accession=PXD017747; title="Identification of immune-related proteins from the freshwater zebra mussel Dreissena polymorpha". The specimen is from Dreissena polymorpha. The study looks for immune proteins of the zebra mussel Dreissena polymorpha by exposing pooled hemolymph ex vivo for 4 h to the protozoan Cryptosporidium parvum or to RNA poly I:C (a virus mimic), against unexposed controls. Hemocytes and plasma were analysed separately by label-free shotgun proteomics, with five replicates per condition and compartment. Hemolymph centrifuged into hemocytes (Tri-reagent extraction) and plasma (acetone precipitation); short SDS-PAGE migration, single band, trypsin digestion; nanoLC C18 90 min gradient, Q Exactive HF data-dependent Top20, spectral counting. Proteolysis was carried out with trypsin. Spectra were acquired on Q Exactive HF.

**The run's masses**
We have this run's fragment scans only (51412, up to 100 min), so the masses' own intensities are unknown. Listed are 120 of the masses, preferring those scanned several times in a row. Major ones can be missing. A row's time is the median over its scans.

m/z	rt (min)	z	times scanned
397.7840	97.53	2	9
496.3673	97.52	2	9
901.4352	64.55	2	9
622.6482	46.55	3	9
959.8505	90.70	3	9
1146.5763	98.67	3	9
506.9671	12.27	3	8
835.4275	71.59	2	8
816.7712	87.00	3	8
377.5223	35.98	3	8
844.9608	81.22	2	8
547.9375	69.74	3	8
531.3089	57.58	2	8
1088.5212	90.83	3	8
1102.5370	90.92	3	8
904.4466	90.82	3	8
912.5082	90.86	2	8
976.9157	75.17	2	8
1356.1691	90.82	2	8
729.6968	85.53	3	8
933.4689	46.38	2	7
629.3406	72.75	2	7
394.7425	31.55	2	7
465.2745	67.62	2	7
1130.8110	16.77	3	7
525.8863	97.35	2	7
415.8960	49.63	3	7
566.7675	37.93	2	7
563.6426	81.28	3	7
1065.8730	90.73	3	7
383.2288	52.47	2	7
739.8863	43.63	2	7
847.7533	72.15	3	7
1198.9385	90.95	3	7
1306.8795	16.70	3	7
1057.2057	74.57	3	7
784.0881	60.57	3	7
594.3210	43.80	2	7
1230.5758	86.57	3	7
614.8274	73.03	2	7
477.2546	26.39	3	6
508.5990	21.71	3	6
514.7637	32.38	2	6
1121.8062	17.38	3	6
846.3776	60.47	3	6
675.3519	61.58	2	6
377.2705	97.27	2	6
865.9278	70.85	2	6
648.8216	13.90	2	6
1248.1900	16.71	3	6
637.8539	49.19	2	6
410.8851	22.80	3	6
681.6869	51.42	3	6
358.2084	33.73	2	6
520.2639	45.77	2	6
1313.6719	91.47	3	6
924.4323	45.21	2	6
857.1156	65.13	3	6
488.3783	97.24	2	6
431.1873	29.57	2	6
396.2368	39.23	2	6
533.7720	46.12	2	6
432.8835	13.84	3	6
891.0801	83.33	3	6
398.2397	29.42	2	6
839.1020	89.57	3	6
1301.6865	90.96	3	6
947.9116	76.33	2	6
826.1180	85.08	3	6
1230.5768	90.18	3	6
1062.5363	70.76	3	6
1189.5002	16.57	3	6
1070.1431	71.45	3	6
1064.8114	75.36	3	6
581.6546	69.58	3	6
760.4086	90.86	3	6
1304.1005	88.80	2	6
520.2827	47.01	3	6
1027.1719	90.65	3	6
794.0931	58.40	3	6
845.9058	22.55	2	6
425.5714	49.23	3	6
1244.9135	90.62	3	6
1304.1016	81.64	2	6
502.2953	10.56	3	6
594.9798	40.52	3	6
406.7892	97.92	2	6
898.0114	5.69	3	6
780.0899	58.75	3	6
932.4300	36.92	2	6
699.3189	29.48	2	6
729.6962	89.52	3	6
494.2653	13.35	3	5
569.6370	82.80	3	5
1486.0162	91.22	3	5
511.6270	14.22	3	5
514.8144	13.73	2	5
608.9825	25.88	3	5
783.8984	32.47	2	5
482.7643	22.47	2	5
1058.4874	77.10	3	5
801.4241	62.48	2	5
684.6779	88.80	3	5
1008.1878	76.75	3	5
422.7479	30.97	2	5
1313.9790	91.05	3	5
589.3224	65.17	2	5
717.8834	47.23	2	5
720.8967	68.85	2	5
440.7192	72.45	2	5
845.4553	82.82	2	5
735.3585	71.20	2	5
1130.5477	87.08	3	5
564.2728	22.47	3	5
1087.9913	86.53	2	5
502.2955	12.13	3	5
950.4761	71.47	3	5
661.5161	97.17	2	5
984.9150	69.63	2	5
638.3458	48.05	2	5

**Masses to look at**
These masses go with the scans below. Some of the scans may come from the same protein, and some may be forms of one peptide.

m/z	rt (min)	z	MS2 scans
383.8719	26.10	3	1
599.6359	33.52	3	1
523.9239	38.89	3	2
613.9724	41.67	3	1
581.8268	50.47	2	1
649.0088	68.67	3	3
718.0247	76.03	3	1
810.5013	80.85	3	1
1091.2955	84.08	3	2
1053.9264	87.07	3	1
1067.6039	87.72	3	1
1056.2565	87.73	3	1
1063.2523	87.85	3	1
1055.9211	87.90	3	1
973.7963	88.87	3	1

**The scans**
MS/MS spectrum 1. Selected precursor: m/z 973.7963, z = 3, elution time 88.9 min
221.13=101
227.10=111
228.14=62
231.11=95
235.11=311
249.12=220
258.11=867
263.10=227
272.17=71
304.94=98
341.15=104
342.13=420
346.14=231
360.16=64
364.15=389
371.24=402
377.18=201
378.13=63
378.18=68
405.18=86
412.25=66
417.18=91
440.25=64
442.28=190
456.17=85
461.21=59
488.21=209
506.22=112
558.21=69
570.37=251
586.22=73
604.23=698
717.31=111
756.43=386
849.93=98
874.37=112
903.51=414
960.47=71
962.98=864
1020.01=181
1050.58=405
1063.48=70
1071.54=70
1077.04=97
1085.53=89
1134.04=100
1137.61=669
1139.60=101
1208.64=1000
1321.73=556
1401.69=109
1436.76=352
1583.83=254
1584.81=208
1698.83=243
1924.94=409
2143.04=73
Candidate: AADFTFDLNPEDFDIASFFGEKAPVR
Confidence: 99%
What each peak is:
y3	371.24
y4	442.28
y5	570.37
y7	756.43
y8	903.51
y9	1050.58
y10	1137.61
y11	1208.64
y12	1321.73
y13	1436.76
y14	1583.83
y15	1698.83
y15 2+	849.93
y17	1924.94
y17 2+	962.98
y18 2+	1020.01
y20 2+	1134.04
b3	258.11
b4	405.18
b5	506.22
b5-H2O	488.21
a4	377.18
internal-FT-CO	221.13
internal-PE	227.10
internal-LN	228.14
internal-FT-H2O	231.11
internal-SF	235.11
internal-FT	249.12
internal-DF	263.10
internal-NPE	341.15
internal-PED	342.13
internal-DFT-H2O	346.14
internal-DFT	364.15
internal-DFD	378.13
internal-NPED	456.17
internal-PEDFD	604.23
internal-PEDFDI	717.31

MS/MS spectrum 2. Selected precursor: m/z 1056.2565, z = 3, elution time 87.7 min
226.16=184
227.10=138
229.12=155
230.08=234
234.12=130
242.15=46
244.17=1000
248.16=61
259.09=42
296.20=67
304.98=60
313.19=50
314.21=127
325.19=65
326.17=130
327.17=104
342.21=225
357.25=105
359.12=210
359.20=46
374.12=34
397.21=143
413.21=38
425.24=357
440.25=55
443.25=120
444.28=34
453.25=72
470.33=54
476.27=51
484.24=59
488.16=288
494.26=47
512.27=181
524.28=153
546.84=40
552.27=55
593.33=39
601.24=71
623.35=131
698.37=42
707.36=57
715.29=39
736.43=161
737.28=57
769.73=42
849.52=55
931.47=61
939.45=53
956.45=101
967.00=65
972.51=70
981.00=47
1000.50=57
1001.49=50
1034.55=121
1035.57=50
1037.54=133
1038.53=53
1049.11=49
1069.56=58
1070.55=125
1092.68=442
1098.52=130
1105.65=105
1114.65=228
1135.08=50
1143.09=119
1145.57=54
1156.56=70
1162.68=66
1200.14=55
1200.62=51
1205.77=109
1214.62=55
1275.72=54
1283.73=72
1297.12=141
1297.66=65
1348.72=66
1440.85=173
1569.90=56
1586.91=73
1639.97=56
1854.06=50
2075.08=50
Candidate: none found

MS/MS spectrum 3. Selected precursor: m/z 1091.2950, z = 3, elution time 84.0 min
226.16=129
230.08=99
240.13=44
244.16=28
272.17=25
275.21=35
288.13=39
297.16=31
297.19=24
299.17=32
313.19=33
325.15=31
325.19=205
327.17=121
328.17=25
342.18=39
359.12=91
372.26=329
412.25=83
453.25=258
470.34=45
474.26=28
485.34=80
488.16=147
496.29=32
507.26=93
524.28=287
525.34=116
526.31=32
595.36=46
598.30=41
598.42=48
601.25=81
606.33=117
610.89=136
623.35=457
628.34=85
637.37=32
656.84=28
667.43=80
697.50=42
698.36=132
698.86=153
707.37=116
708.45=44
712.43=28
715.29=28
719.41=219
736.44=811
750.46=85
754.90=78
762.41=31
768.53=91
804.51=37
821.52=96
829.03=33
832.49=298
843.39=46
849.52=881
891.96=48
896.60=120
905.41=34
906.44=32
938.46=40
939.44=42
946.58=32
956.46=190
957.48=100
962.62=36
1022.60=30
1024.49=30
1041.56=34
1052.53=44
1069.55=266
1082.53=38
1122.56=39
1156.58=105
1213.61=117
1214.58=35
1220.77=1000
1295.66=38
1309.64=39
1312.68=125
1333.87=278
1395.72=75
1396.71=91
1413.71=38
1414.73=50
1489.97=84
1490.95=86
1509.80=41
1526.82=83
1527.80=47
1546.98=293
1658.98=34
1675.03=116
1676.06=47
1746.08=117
Candidate: NDEELNKLLSGVTIAQGGVLPNIQAVLLPKK
Confidence: 99%
What each peak is:
y2	275.21
y3	372.26
y4	485.34
y5	598.42
y6	697.50
y7	768.53
y8	896.60
y11	1220.77
y11 2+	610.89
y12	1333.87
y12 2+	667.43
y14	1489.97
y15	1546.98
y16	1675.03
y17	1746.08
b2	230.08
b3	359.12
b4	488.16
b5	601.25
b6	715.29
b7	843.39
b8	956.46
b9	1069.55
b10	1156.58
b11	1213.61
b12	1312.68
b12 2+	656.84
b13	1413.71
b13 2+	707.37
b14	1526.82
b17 2+	891.96
y13-NH3 2+	708.45
b8-H2O	938.46
b8-NH3	939.44
b9-NH3	1052.53
b11-H2O 2+	598.30
b12-NH3	1295.66
b13-H2O	1395.72
b13-NH3	1396.71
b13-H2O 2+	698.36
b13-NH3 2+	698.86
b14-NH3	1509.80
b14-H2O 2+	754.90
a9	1041.56
internal-PK	226.16
internal-QAV	299.17
internal-IAQ	313.19
internal-LPN	325.19
internal-QGGV	342.18
internal-IQAV	412.25
internal-PNIQ	453.25
internal-PNIQA	524.28
internal-PNIQAV	623.35

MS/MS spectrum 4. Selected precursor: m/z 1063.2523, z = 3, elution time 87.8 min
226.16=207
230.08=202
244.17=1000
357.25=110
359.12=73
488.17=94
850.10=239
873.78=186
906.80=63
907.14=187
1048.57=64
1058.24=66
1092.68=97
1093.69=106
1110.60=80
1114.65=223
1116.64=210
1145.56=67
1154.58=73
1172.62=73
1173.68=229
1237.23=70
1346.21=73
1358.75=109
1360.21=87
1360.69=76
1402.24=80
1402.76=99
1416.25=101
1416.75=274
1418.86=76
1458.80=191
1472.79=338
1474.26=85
Candidate: NDEELNKLLSGVTIS(+27.99)QGGVLPNIQAVLLPK
Confidence: 15%
Other possibilities: NDEELNKLLS(+27.99)GVTISQGGVLPNIQAVLLPK (prob. 15%); NDEELNKLLSGVT(+27.99)ISQGGVLPNIQAVLLPK (prob. 10%)
These differ only in where the modification sits.
What each peak is for the first candidate:
y2	244.17
y3	357.25
y10	1092.68
y14	1418.86
y22 2+	1116.64
y24 2+	1237.23
b2	230.08
b3	359.12
b4	488.17
b27 2+	1416.25
b28 2+	1472.79
y2-H2O	226.16
b22-NH3 2+	1145.56
y10 iso1	1093.69
b27 2+ iso1	1416.75

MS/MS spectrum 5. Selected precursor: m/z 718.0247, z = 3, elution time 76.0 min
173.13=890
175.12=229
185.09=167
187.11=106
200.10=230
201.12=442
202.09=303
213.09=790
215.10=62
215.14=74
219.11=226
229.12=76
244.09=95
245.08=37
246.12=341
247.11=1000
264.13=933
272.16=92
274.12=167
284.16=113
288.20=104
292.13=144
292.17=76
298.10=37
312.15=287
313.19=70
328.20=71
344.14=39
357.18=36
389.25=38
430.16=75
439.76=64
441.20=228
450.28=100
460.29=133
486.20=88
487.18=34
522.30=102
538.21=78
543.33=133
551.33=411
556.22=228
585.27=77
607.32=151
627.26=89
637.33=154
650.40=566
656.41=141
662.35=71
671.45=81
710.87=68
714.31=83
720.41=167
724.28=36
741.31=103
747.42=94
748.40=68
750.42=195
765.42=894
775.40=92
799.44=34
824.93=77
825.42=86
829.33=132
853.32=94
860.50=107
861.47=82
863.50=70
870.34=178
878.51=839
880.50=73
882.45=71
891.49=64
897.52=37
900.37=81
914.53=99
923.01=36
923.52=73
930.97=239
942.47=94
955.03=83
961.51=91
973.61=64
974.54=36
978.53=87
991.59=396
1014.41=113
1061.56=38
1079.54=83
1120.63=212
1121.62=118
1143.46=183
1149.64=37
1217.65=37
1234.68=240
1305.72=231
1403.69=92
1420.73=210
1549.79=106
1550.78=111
Candidate: QYPDVEDANELLDVTFRK
Confidence: 99%
What each peak is:
y3	450.28
y4	551.33
y5	650.40
y6	765.42
y7	878.51
y7 2+	439.76
y8	991.59
y9	1120.63
y10	1234.68
y11	1305.72
y12	1420.73
y12 2+	710.87
y13	1549.79
y13 2+	775.40
y14 2+	824.93
y15 2+	882.45
y16 2+	930.97
b2	292.13
y6-H2O	747.42
y6-NH3	748.40
y7-H2O	860.50
y7-NH3	861.47
y10-NH3	1217.65
b2-H2O	274.12
b4-H2O	486.20
b4-NH3	487.18
b5-H2O	585.27
b6-H2O	714.31
b7-H2O	829.33
b8-H2O	900.37
b9-H2O	1014.41
b10-H2O	1143.46
a2	264.13
internal-VT-CO	173.13
internal-PD-CO	185.09
internal-DV-CO	187.11
internal-VT	201.12
internal-PD	213.09
internal-DV	215.10
internal-VE	229.12
internal-NE	244.09
internal-ED	245.08
internal-PDV	312.15
internal-DVE	344.14
internal-NEL	357.18
internal-EDAN	430.16
internal-PDVE	441.20
internal-PDVED	556.22
internal-PDVEDA	627.26
y14 2+ iso1	825.42
y13 iso1	1550.78

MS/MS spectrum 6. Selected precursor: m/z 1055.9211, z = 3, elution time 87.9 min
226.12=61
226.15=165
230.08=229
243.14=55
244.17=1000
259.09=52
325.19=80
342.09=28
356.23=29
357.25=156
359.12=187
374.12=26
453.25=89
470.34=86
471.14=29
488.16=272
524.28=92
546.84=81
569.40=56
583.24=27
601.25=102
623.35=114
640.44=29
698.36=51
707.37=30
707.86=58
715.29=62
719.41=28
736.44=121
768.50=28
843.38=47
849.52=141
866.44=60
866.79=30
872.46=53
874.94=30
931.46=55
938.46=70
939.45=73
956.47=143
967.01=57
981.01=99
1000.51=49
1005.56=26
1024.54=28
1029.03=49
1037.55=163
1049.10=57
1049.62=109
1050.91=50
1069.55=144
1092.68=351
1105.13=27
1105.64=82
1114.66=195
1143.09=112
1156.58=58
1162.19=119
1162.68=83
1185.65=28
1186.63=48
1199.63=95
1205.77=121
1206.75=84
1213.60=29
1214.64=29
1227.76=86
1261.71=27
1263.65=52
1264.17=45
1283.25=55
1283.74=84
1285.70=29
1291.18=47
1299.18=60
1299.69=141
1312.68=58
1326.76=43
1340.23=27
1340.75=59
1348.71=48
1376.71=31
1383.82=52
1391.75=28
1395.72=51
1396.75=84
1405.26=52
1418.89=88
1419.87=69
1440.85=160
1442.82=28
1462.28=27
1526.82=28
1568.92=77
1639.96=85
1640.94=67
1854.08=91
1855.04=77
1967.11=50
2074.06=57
Candidate: unknown

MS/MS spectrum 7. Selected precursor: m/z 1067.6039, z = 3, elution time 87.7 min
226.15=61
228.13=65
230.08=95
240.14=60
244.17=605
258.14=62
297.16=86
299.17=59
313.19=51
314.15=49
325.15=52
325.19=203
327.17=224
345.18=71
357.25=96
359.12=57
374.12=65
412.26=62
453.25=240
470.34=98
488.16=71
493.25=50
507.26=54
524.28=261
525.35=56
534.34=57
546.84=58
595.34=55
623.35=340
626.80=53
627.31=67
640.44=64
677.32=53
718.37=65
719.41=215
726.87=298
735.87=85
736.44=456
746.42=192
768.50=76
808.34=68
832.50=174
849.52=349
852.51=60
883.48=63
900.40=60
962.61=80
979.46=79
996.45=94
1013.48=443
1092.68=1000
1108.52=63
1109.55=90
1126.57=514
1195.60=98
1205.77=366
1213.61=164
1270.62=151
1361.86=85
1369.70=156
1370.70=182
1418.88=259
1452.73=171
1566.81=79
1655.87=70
Compared with scan 3, the neutral mass is about 71.07 Da lighter. Shared peaks include that scan's b2, b3 and b4. Shifted by that mass: scan 3's y14 to 1418.88.
Candidate: NDEELNK(+57.02)LLSGVTIAQGGVLPNIQAVLLPK
Confidence: 70%
What each peak is:
y2	244.17
y3	357.25
y4	470.34
y6	640.44
y7	768.50
y10	1092.68
y10 2+	546.84
y11	1205.77
y13	1361.86
y14	1418.88
b2	230.08
b3	359.12
b4	488.16
b7	900.40
b8	1013.48
b8 2+	507.26
b9	1126.57
b10	1213.61
b11	1270.62
b12	1369.70
b13 2+	735.87
y2-H2O	226.15
b8-NH3	996.45
b9-NH3	1109.55
b10-H2O	1195.60
b11-H2O 2+	626.80
b11-NH3 2+	627.31
b13-H2O	1452.73
b13-H2O 2+	726.87
b14-NH3	1566.81
internal-LN	228.13
internal-LSG-H2O	240.14
internal-LSG	258.14
internal-QAV	299.17
internal-IAQ	313.19
internal-AQGG	314.15
internal-LPN	325.19
internal-SGVT	345.18
internal-DEE	374.12
internal-IQAV	412.26
internal-PNIQ	453.25
internal-PNIQA	524.28
internal-PNIQAV	623.35
b12 iso1	1370.70

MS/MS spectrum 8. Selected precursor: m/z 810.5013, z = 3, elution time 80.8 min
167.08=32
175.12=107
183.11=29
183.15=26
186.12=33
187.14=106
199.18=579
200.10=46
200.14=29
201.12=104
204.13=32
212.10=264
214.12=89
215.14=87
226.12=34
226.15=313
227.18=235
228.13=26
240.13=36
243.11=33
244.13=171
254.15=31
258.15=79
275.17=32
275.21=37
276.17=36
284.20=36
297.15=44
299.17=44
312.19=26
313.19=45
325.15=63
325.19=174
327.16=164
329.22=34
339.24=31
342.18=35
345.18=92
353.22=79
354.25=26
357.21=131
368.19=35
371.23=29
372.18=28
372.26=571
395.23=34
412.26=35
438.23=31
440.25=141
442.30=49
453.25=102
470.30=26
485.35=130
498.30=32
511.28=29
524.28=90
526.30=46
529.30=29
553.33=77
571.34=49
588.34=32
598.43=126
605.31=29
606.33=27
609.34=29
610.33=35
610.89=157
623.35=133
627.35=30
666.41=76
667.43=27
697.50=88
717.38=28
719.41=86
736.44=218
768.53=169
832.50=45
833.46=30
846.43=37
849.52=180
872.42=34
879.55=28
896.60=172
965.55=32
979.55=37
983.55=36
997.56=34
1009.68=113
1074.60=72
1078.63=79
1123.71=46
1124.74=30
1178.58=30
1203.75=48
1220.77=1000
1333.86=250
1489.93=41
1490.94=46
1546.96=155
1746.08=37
Against scan 3, the neutral mass is about 842.38 Da lighter. The peaks in common include that scan's y7, y8, y11, y11 2+, y12, y12 2+, y15 and y17. Shifted by that mass: scan 3's b9 to 227.18 (b2 here), b11 to 371.23 (b4 here), b12 to 470.30 (b5 here).
Candidate: LLSGVTIAQGGVLPNIQAVLLPKK
Confidence: 99%
What each peak is:
y2	275.21
y3	372.26
y4	485.35
y5	598.43
y6	697.50
y7	768.53
y8	896.60
y9	1009.68
y10	1123.71
y11	1220.77
y11 2+	610.89
y12	1333.86
y12 2+	667.43
y14	1489.93
y15	1546.96
y17	1746.08
b2	227.18
b4	371.23
b5	470.30
b6	571.34
b11	997.56
y3-H2O	354.25
y8-NH3	879.55
y11-NH3	1203.75
b4-H2O	353.22
b6-H2O	553.33
b7-H2O	666.41
b11-H2O	979.55
b12-H2O	1078.63
a2	199.18
a5	442.30
internal-LS-H2O	183.11
internal-TI-CO	187.14
internal-AQ	200.10
internal-NI-CO	200.14
internal-LS	201.12
internal-PN	212.10
internal-GGV	214.12
internal-TI	215.14
internal-SGV-H2O	226.12
internal-PK	226.15
internal-NI	228.13
internal-LSG-H2O	240.13
internal-QGG	243.11
internal-SGV	244.13
internal-LSG	258.15
internal-AVL	284.20
internal-QAV	299.17
internal-IAQ	313.19
internal-LPN	325.19
internal-LPK	339.24
internal-QGGV	342.18
internal-SGVT	345.18
internal-LSGV	357.21
internal-IQAV	412.26
internal-PNIQ	453.25
internal-PNIQA	524.28
internal-PNIQAV	623.35
y14 iso1	1490.94

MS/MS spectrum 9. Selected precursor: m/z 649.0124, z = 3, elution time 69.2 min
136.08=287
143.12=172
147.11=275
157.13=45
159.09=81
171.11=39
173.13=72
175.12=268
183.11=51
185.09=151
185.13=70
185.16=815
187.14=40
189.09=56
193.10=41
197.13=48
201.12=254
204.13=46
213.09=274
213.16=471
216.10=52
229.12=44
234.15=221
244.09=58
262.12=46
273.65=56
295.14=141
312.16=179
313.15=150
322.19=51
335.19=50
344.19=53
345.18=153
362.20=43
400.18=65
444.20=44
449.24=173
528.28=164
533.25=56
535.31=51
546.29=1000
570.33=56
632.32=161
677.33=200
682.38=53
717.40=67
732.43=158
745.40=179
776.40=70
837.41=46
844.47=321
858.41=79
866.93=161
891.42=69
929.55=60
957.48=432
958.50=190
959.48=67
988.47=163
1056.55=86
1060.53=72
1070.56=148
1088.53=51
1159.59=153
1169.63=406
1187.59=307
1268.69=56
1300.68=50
Candidate: VLVNFRDIPDVMPSQSK
Confidence: 99%
What each peak is:
y1	147.11
y2	234.15
y3	362.20
y4	449.24
y5	546.29
y5 2+	273.65
y6	677.33
y7	776.40
y8	891.42
y9	988.47
y15 2+	866.93
b2	213.16
b7	844.47
b10	1169.63
b11	1268.69
y3-H2O	344.19
y3-NH3	345.18
y5-H2O	528.28
y15-NH3 2+	858.41
a2	185.16
internal-PS	185.09
internal-DI-CO	201.12
internal-PD	213.09
internal-SQ	216.10
internal-DI	229.12
internal-NF	262.12
internal-PSQ-H2O	295.14
internal-PDV	312.16
internal-PSQ	313.15
internal-PSQS	400.18
internal-NFRD	533.25

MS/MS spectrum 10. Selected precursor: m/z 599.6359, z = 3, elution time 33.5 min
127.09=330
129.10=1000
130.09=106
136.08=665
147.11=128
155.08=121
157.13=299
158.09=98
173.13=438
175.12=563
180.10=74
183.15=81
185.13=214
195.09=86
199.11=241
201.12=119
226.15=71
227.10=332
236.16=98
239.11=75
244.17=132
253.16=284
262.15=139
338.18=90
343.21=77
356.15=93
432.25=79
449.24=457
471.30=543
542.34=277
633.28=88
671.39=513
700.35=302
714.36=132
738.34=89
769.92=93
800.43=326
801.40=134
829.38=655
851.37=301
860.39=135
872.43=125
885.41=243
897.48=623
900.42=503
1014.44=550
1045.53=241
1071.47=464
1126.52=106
Candidate: DMRPLSEAPEEAPKAR
Confidence: 99%
What each peak is:
y1	175.12
y4	471.30
y4 2+	236.16
y5	542.34
y6	671.39
y7	800.43
y8	897.48
y8 2+	449.24
b6	700.35
b7	829.38
b8	900.42
b10	1126.52
y1-NH3	158.09
a8	872.43
internal-PEE	356.15

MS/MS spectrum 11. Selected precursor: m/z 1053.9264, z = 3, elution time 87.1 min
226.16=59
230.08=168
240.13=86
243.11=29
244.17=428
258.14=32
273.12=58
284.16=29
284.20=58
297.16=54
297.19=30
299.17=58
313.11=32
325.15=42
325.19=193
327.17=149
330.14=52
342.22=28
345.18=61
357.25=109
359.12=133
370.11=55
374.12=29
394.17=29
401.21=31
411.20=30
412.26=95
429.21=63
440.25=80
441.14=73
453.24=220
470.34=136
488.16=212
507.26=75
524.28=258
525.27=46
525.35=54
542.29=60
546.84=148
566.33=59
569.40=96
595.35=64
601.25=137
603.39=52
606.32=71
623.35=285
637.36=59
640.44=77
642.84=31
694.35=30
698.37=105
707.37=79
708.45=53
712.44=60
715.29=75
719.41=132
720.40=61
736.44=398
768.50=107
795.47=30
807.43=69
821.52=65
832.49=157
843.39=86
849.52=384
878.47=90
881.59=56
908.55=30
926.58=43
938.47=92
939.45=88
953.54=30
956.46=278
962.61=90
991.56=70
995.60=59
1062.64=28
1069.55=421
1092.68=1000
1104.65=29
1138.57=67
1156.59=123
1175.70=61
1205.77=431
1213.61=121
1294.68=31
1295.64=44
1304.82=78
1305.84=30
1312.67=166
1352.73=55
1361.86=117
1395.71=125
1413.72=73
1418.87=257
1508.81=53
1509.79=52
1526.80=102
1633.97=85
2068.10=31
Candidate: NDEELNKLLSGVTISQGGVLPNIQAVLLPK
Confidence: 99%
What each peak is:
y2	244.17
y3	357.25
y4	470.34
y5	569.40
y6	640.44
y7	768.50
y8	881.59
y9	995.60
y10	1092.68
y10 2+	546.84
y11	1205.77
y11 2+	603.39
y12	1304.82
y13	1361.86
y14	1418.87
y16	1633.97
b2	230.08
b3	359.12
b4	488.16
b5	601.25
b6	715.29
b7	843.39
b8	956.46
b9	1069.55
b10	1156.59
b11	1213.61
b12	1312.67
b13	1413.72
b13 2+	707.37
b14	1526.80
b15 2+	807.43
b20	2068.10
y2-H2O	226.16
b8-H2O	938.47
b8-NH3	939.45
b10-H2O	1138.57
b12-H2O	1294.68
b12-NH3	1295.64
b13-H2O	1395.71
b13-H2O 2+	698.37
b14-H2O	1508.81
b14-NH3	1509.79
internal-LSG-H2O	240.13
internal-QGG	243.11
internal-LSG	258.14
internal-SQG	273.12
internal-AVL	284.20
internal-QAV	299.17
internal-LPN	325.19
internal-SQGG	330.14
internal-SGVT	345.18
internal-DEE	374.12
internal-IQAV	412.26
internal-PNIQ	453.24
internal-PNIQA	524.28
internal-PNIQAV	623.35

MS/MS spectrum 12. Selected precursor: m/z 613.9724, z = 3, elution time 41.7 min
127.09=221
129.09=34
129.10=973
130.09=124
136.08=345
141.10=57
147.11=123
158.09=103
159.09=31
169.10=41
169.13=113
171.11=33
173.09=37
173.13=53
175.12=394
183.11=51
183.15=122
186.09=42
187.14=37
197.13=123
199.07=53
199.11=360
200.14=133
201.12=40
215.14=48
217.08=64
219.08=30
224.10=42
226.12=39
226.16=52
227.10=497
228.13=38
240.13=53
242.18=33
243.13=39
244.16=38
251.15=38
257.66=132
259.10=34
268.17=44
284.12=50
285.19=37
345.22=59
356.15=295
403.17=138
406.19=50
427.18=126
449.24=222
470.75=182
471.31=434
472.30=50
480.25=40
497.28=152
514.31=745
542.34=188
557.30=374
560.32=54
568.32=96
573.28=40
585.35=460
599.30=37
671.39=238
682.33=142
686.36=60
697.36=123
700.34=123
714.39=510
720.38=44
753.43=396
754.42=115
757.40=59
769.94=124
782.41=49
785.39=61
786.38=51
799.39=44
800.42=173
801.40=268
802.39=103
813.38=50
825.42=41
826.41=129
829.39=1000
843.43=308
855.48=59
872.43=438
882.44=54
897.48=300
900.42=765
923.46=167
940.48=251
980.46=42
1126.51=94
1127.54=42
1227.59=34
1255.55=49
Compared with scan 10, the neutral mass is about 43.01 Da heavier. Shared peaks include scan 10's b6, b7, b8, b10 and y1. Moved by the same mass, divided by the ion's charge: that scan's y4 to 514.31, y4 2+ to 257.66, y5 to 585.35, y6 to 714.39, y7 to 843.43.
Candidate: DMRPLSEAPEEAPK(+43.01)AR
Confidence: 90%
What each peak is:
y1	175.12
y4	514.31
y4 2+	257.66
y5	585.35
y6	714.39
y7	843.43
y8	940.48
y8 2+	470.75
y11	1227.59
b3	403.17
b6	700.34
b7	829.39
b8	900.42
b10	1126.51
b11	1255.55
y1-NH3	158.09
y4-NH3	497.28
y5-NH3	568.32
y6-NH3	697.36
y7-H2O	825.42
y7-NH3	826.41
y8-NH3	923.46
b6-H2O	682.33
b7-H2O 2+	406.19
b9-NH3	980.46
a2	219.08
a8	872.43
internal-AP-CO	141.10
internal-AP	169.10
internal-LS-CO	173.13
internal-LS-H2O	183.11
internal-SE-H2O	199.07
internal-PE-CO	199.11
internal-LS	201.12
internal-SE	217.08
internal-PE	227.10
internal-PEE	356.15
internal-EAPE	427.18

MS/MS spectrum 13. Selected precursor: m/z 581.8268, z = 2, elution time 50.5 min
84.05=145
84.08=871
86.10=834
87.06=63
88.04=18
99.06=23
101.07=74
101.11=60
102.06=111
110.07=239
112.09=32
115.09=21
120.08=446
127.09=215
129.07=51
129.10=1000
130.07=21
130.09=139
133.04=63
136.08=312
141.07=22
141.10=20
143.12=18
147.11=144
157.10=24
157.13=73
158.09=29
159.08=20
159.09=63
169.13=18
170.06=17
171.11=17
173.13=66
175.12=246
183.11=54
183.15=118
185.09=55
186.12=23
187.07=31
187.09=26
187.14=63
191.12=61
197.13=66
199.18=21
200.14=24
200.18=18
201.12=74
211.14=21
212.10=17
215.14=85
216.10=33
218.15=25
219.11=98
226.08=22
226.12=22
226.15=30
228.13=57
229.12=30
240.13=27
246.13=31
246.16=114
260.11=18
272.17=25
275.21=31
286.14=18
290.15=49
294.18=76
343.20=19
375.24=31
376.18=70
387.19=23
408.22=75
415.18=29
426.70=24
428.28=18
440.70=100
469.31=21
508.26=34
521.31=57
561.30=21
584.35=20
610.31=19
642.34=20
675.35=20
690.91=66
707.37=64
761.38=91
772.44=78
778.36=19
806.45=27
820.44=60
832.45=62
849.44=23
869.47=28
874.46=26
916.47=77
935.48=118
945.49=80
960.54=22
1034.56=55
Candidate: KVDLGEINFK
Confidence: 99%
What each peak is:
y1	147.11
y2	294.18
y3	408.22
y4	521.31
y6	707.37
y7	820.44
y8	935.48
y9	1034.56
b3	343.20
b6	642.34
b8	869.47
y1-H2O	129.10
y1-NH3	130.09
b2-NH3	211.14
a1	101.11
a2	200.18
internal-DLGE	415.18
Imm-E-H2O	84.05
Imm-K-NH3	84.08
Imm-L/I	86.10
Imm-N	87.06
Imm-D	88.04
Imm-E	102.06
Imm-F	120.08

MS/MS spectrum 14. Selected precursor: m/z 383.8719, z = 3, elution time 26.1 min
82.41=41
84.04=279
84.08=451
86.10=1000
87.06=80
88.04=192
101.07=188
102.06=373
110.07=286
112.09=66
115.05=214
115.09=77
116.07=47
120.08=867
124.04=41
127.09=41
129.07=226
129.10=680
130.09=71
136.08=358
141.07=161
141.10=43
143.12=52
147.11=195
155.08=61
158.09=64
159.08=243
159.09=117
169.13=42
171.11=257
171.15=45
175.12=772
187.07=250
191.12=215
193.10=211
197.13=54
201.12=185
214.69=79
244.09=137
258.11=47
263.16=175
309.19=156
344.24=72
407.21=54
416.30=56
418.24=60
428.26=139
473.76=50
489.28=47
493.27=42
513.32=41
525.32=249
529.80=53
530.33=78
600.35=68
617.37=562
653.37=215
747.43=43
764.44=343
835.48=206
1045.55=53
Candidate: AGGEAFSNLKR
Confidence: 99%
What each peak is:
y1	175.12
y3	416.30
y4	530.33
y5	617.37
y5 2+	309.19
y6	764.44
y7	835.48
y7 2+	418.24
b2	129.07
y4-NH3	513.32
y5-NH3	600.35
y6-NH3	747.43
y8-H2O 2+	473.76
a2	101.07
a3	158.09
internal-GG	115.05
internal-GE-CO	159.08
internal-GE	187.07
internal-GGE	244.09
internal-GEA	258.11
Imm-E-H2O	84.04
Imm-K-NH3	84.08
Imm-L/I	86.10
Imm-N	87.06
Imm-E	102.06
Imm-R-NH3	112.09
Imm-F	120.08

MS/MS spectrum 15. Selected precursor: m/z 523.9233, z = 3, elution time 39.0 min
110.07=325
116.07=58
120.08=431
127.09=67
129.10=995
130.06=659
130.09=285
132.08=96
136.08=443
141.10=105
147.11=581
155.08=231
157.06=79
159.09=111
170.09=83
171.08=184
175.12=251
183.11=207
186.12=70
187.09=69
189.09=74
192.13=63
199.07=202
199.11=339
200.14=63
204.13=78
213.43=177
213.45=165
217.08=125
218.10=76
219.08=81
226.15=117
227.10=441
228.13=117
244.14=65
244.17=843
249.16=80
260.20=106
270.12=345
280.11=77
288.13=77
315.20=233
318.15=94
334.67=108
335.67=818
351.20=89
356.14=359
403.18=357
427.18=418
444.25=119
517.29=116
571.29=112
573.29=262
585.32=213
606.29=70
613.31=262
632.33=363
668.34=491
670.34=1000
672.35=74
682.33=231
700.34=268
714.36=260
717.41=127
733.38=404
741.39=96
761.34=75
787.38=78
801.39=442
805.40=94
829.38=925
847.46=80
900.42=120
Relative to scan 10, this peptide measures about 227.14 Da lighter. Shared peaks include that scan's b6, b7 and b8. Moved by the same mass: scan 10's y4 to 244.17 (y2 here), y5 to 315.20 (y3 here), y6 to 444.25 (y4 here), y7 to 573.29 (y5 here), y8 to 670.34 (y6 here).
Candidate: DMRPLSEAPEEAPK
Confidence: 99%
What each peak is:
y1	147.11
y2	244.17
y3	315.20
y4	444.25
y5	573.29
y6	670.34
y6 2+	335.67
y7	741.39
b3	403.18
b5	613.31
b6	700.34
b7	829.38
b8	900.42
y1-H2O	129.10
y1-NH3	130.09
y2-H2O	226.15
b6-H2O	682.33
a2	219.08
a5	585.32
a6	672.35
a7	801.39
internal-PEE	356.14
internal-EAPE	427.18

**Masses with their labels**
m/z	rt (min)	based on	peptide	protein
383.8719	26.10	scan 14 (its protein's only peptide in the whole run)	AGGEAFSNLKR	Friend leukemia integration 1 transcription factor (A0A9D4J7V1) (rests on one peptide)
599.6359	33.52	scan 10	DMRPLSEAPEEAPKAR	Uncharacterized protein (A0A9D4KE85)
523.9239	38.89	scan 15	DMRPLSEAPEEAPK	Uncharacterized protein (A0A9D4KE85)
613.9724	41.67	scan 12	DMRPLSEAPEEAPK(+43.01)AR	Uncharacterized protein (A0A9D4KE85)
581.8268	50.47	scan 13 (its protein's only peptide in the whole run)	KVDLGEINFK	Mesencephalic astrocyte-derived neurotrophic factor homolog (A0A9D4MNK8) (rests on one peptide)
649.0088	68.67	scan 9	VLVNFRDIPDVMPSQSK	EF-hand domain-containing protein (A0A9D4M6Z6)
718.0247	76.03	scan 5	QYPDVEDANELLDVTFRK	EF-hand domain-containing protein (A0A9D4M6Z6)
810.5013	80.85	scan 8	LLSGVTIAQGGVLPNIQAVLLPKK	Histone H2A (A0A9D4NJW2)
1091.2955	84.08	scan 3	NDEELNKLLSGVTIAQGGVLPNIQAVLLPKK	Histone H2A (A0A9D4NJW2)
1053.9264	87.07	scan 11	NDEELNKLLSGVTISQGGVLPNIQAVLLPK	a variant or close relative of Histone H2A (A0A9D4NJW2)
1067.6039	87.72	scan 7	NDEELNK(+57.02)LLSGVTIAQGGVLPNIQAVLLPK (uncertain)	Histone H2A (A0A9D4NJW2), if the peptide is right
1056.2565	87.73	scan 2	unlabelled	-
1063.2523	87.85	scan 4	NDEELNKLLSGVTIS(+27.99)QGGVLPNIQAVLLPK (only a guess)	a variant or close relative of Histone H2A (A0A9D4NJW2), if the peptide is right
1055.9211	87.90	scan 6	unlabelled	-
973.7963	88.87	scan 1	AADFTFDLNPEDFDIASFFGEKAPVR	a variant or close relative of EF-hand domain-containing protein (A0A9D4M6Z6)

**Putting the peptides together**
- Scans 1, 5 and 9: 3 peptides of EF-hand domain-containing protein (DPMN_034142, A0A9D4M6Z6) or of its close relatives.
- Scans 3, 8 and 11: 3 peptides of Histone H2A (DPMN_003382, A0A9D4NJW2) or of its close relatives. Scans 4 and 7 may belong here too.
- Scans 10, 12 and 15: 2 peptides of Uncharacterized protein (DPMN_111328, A0A9D4KE85). These scans cover residues 23-38 of its 89 residues.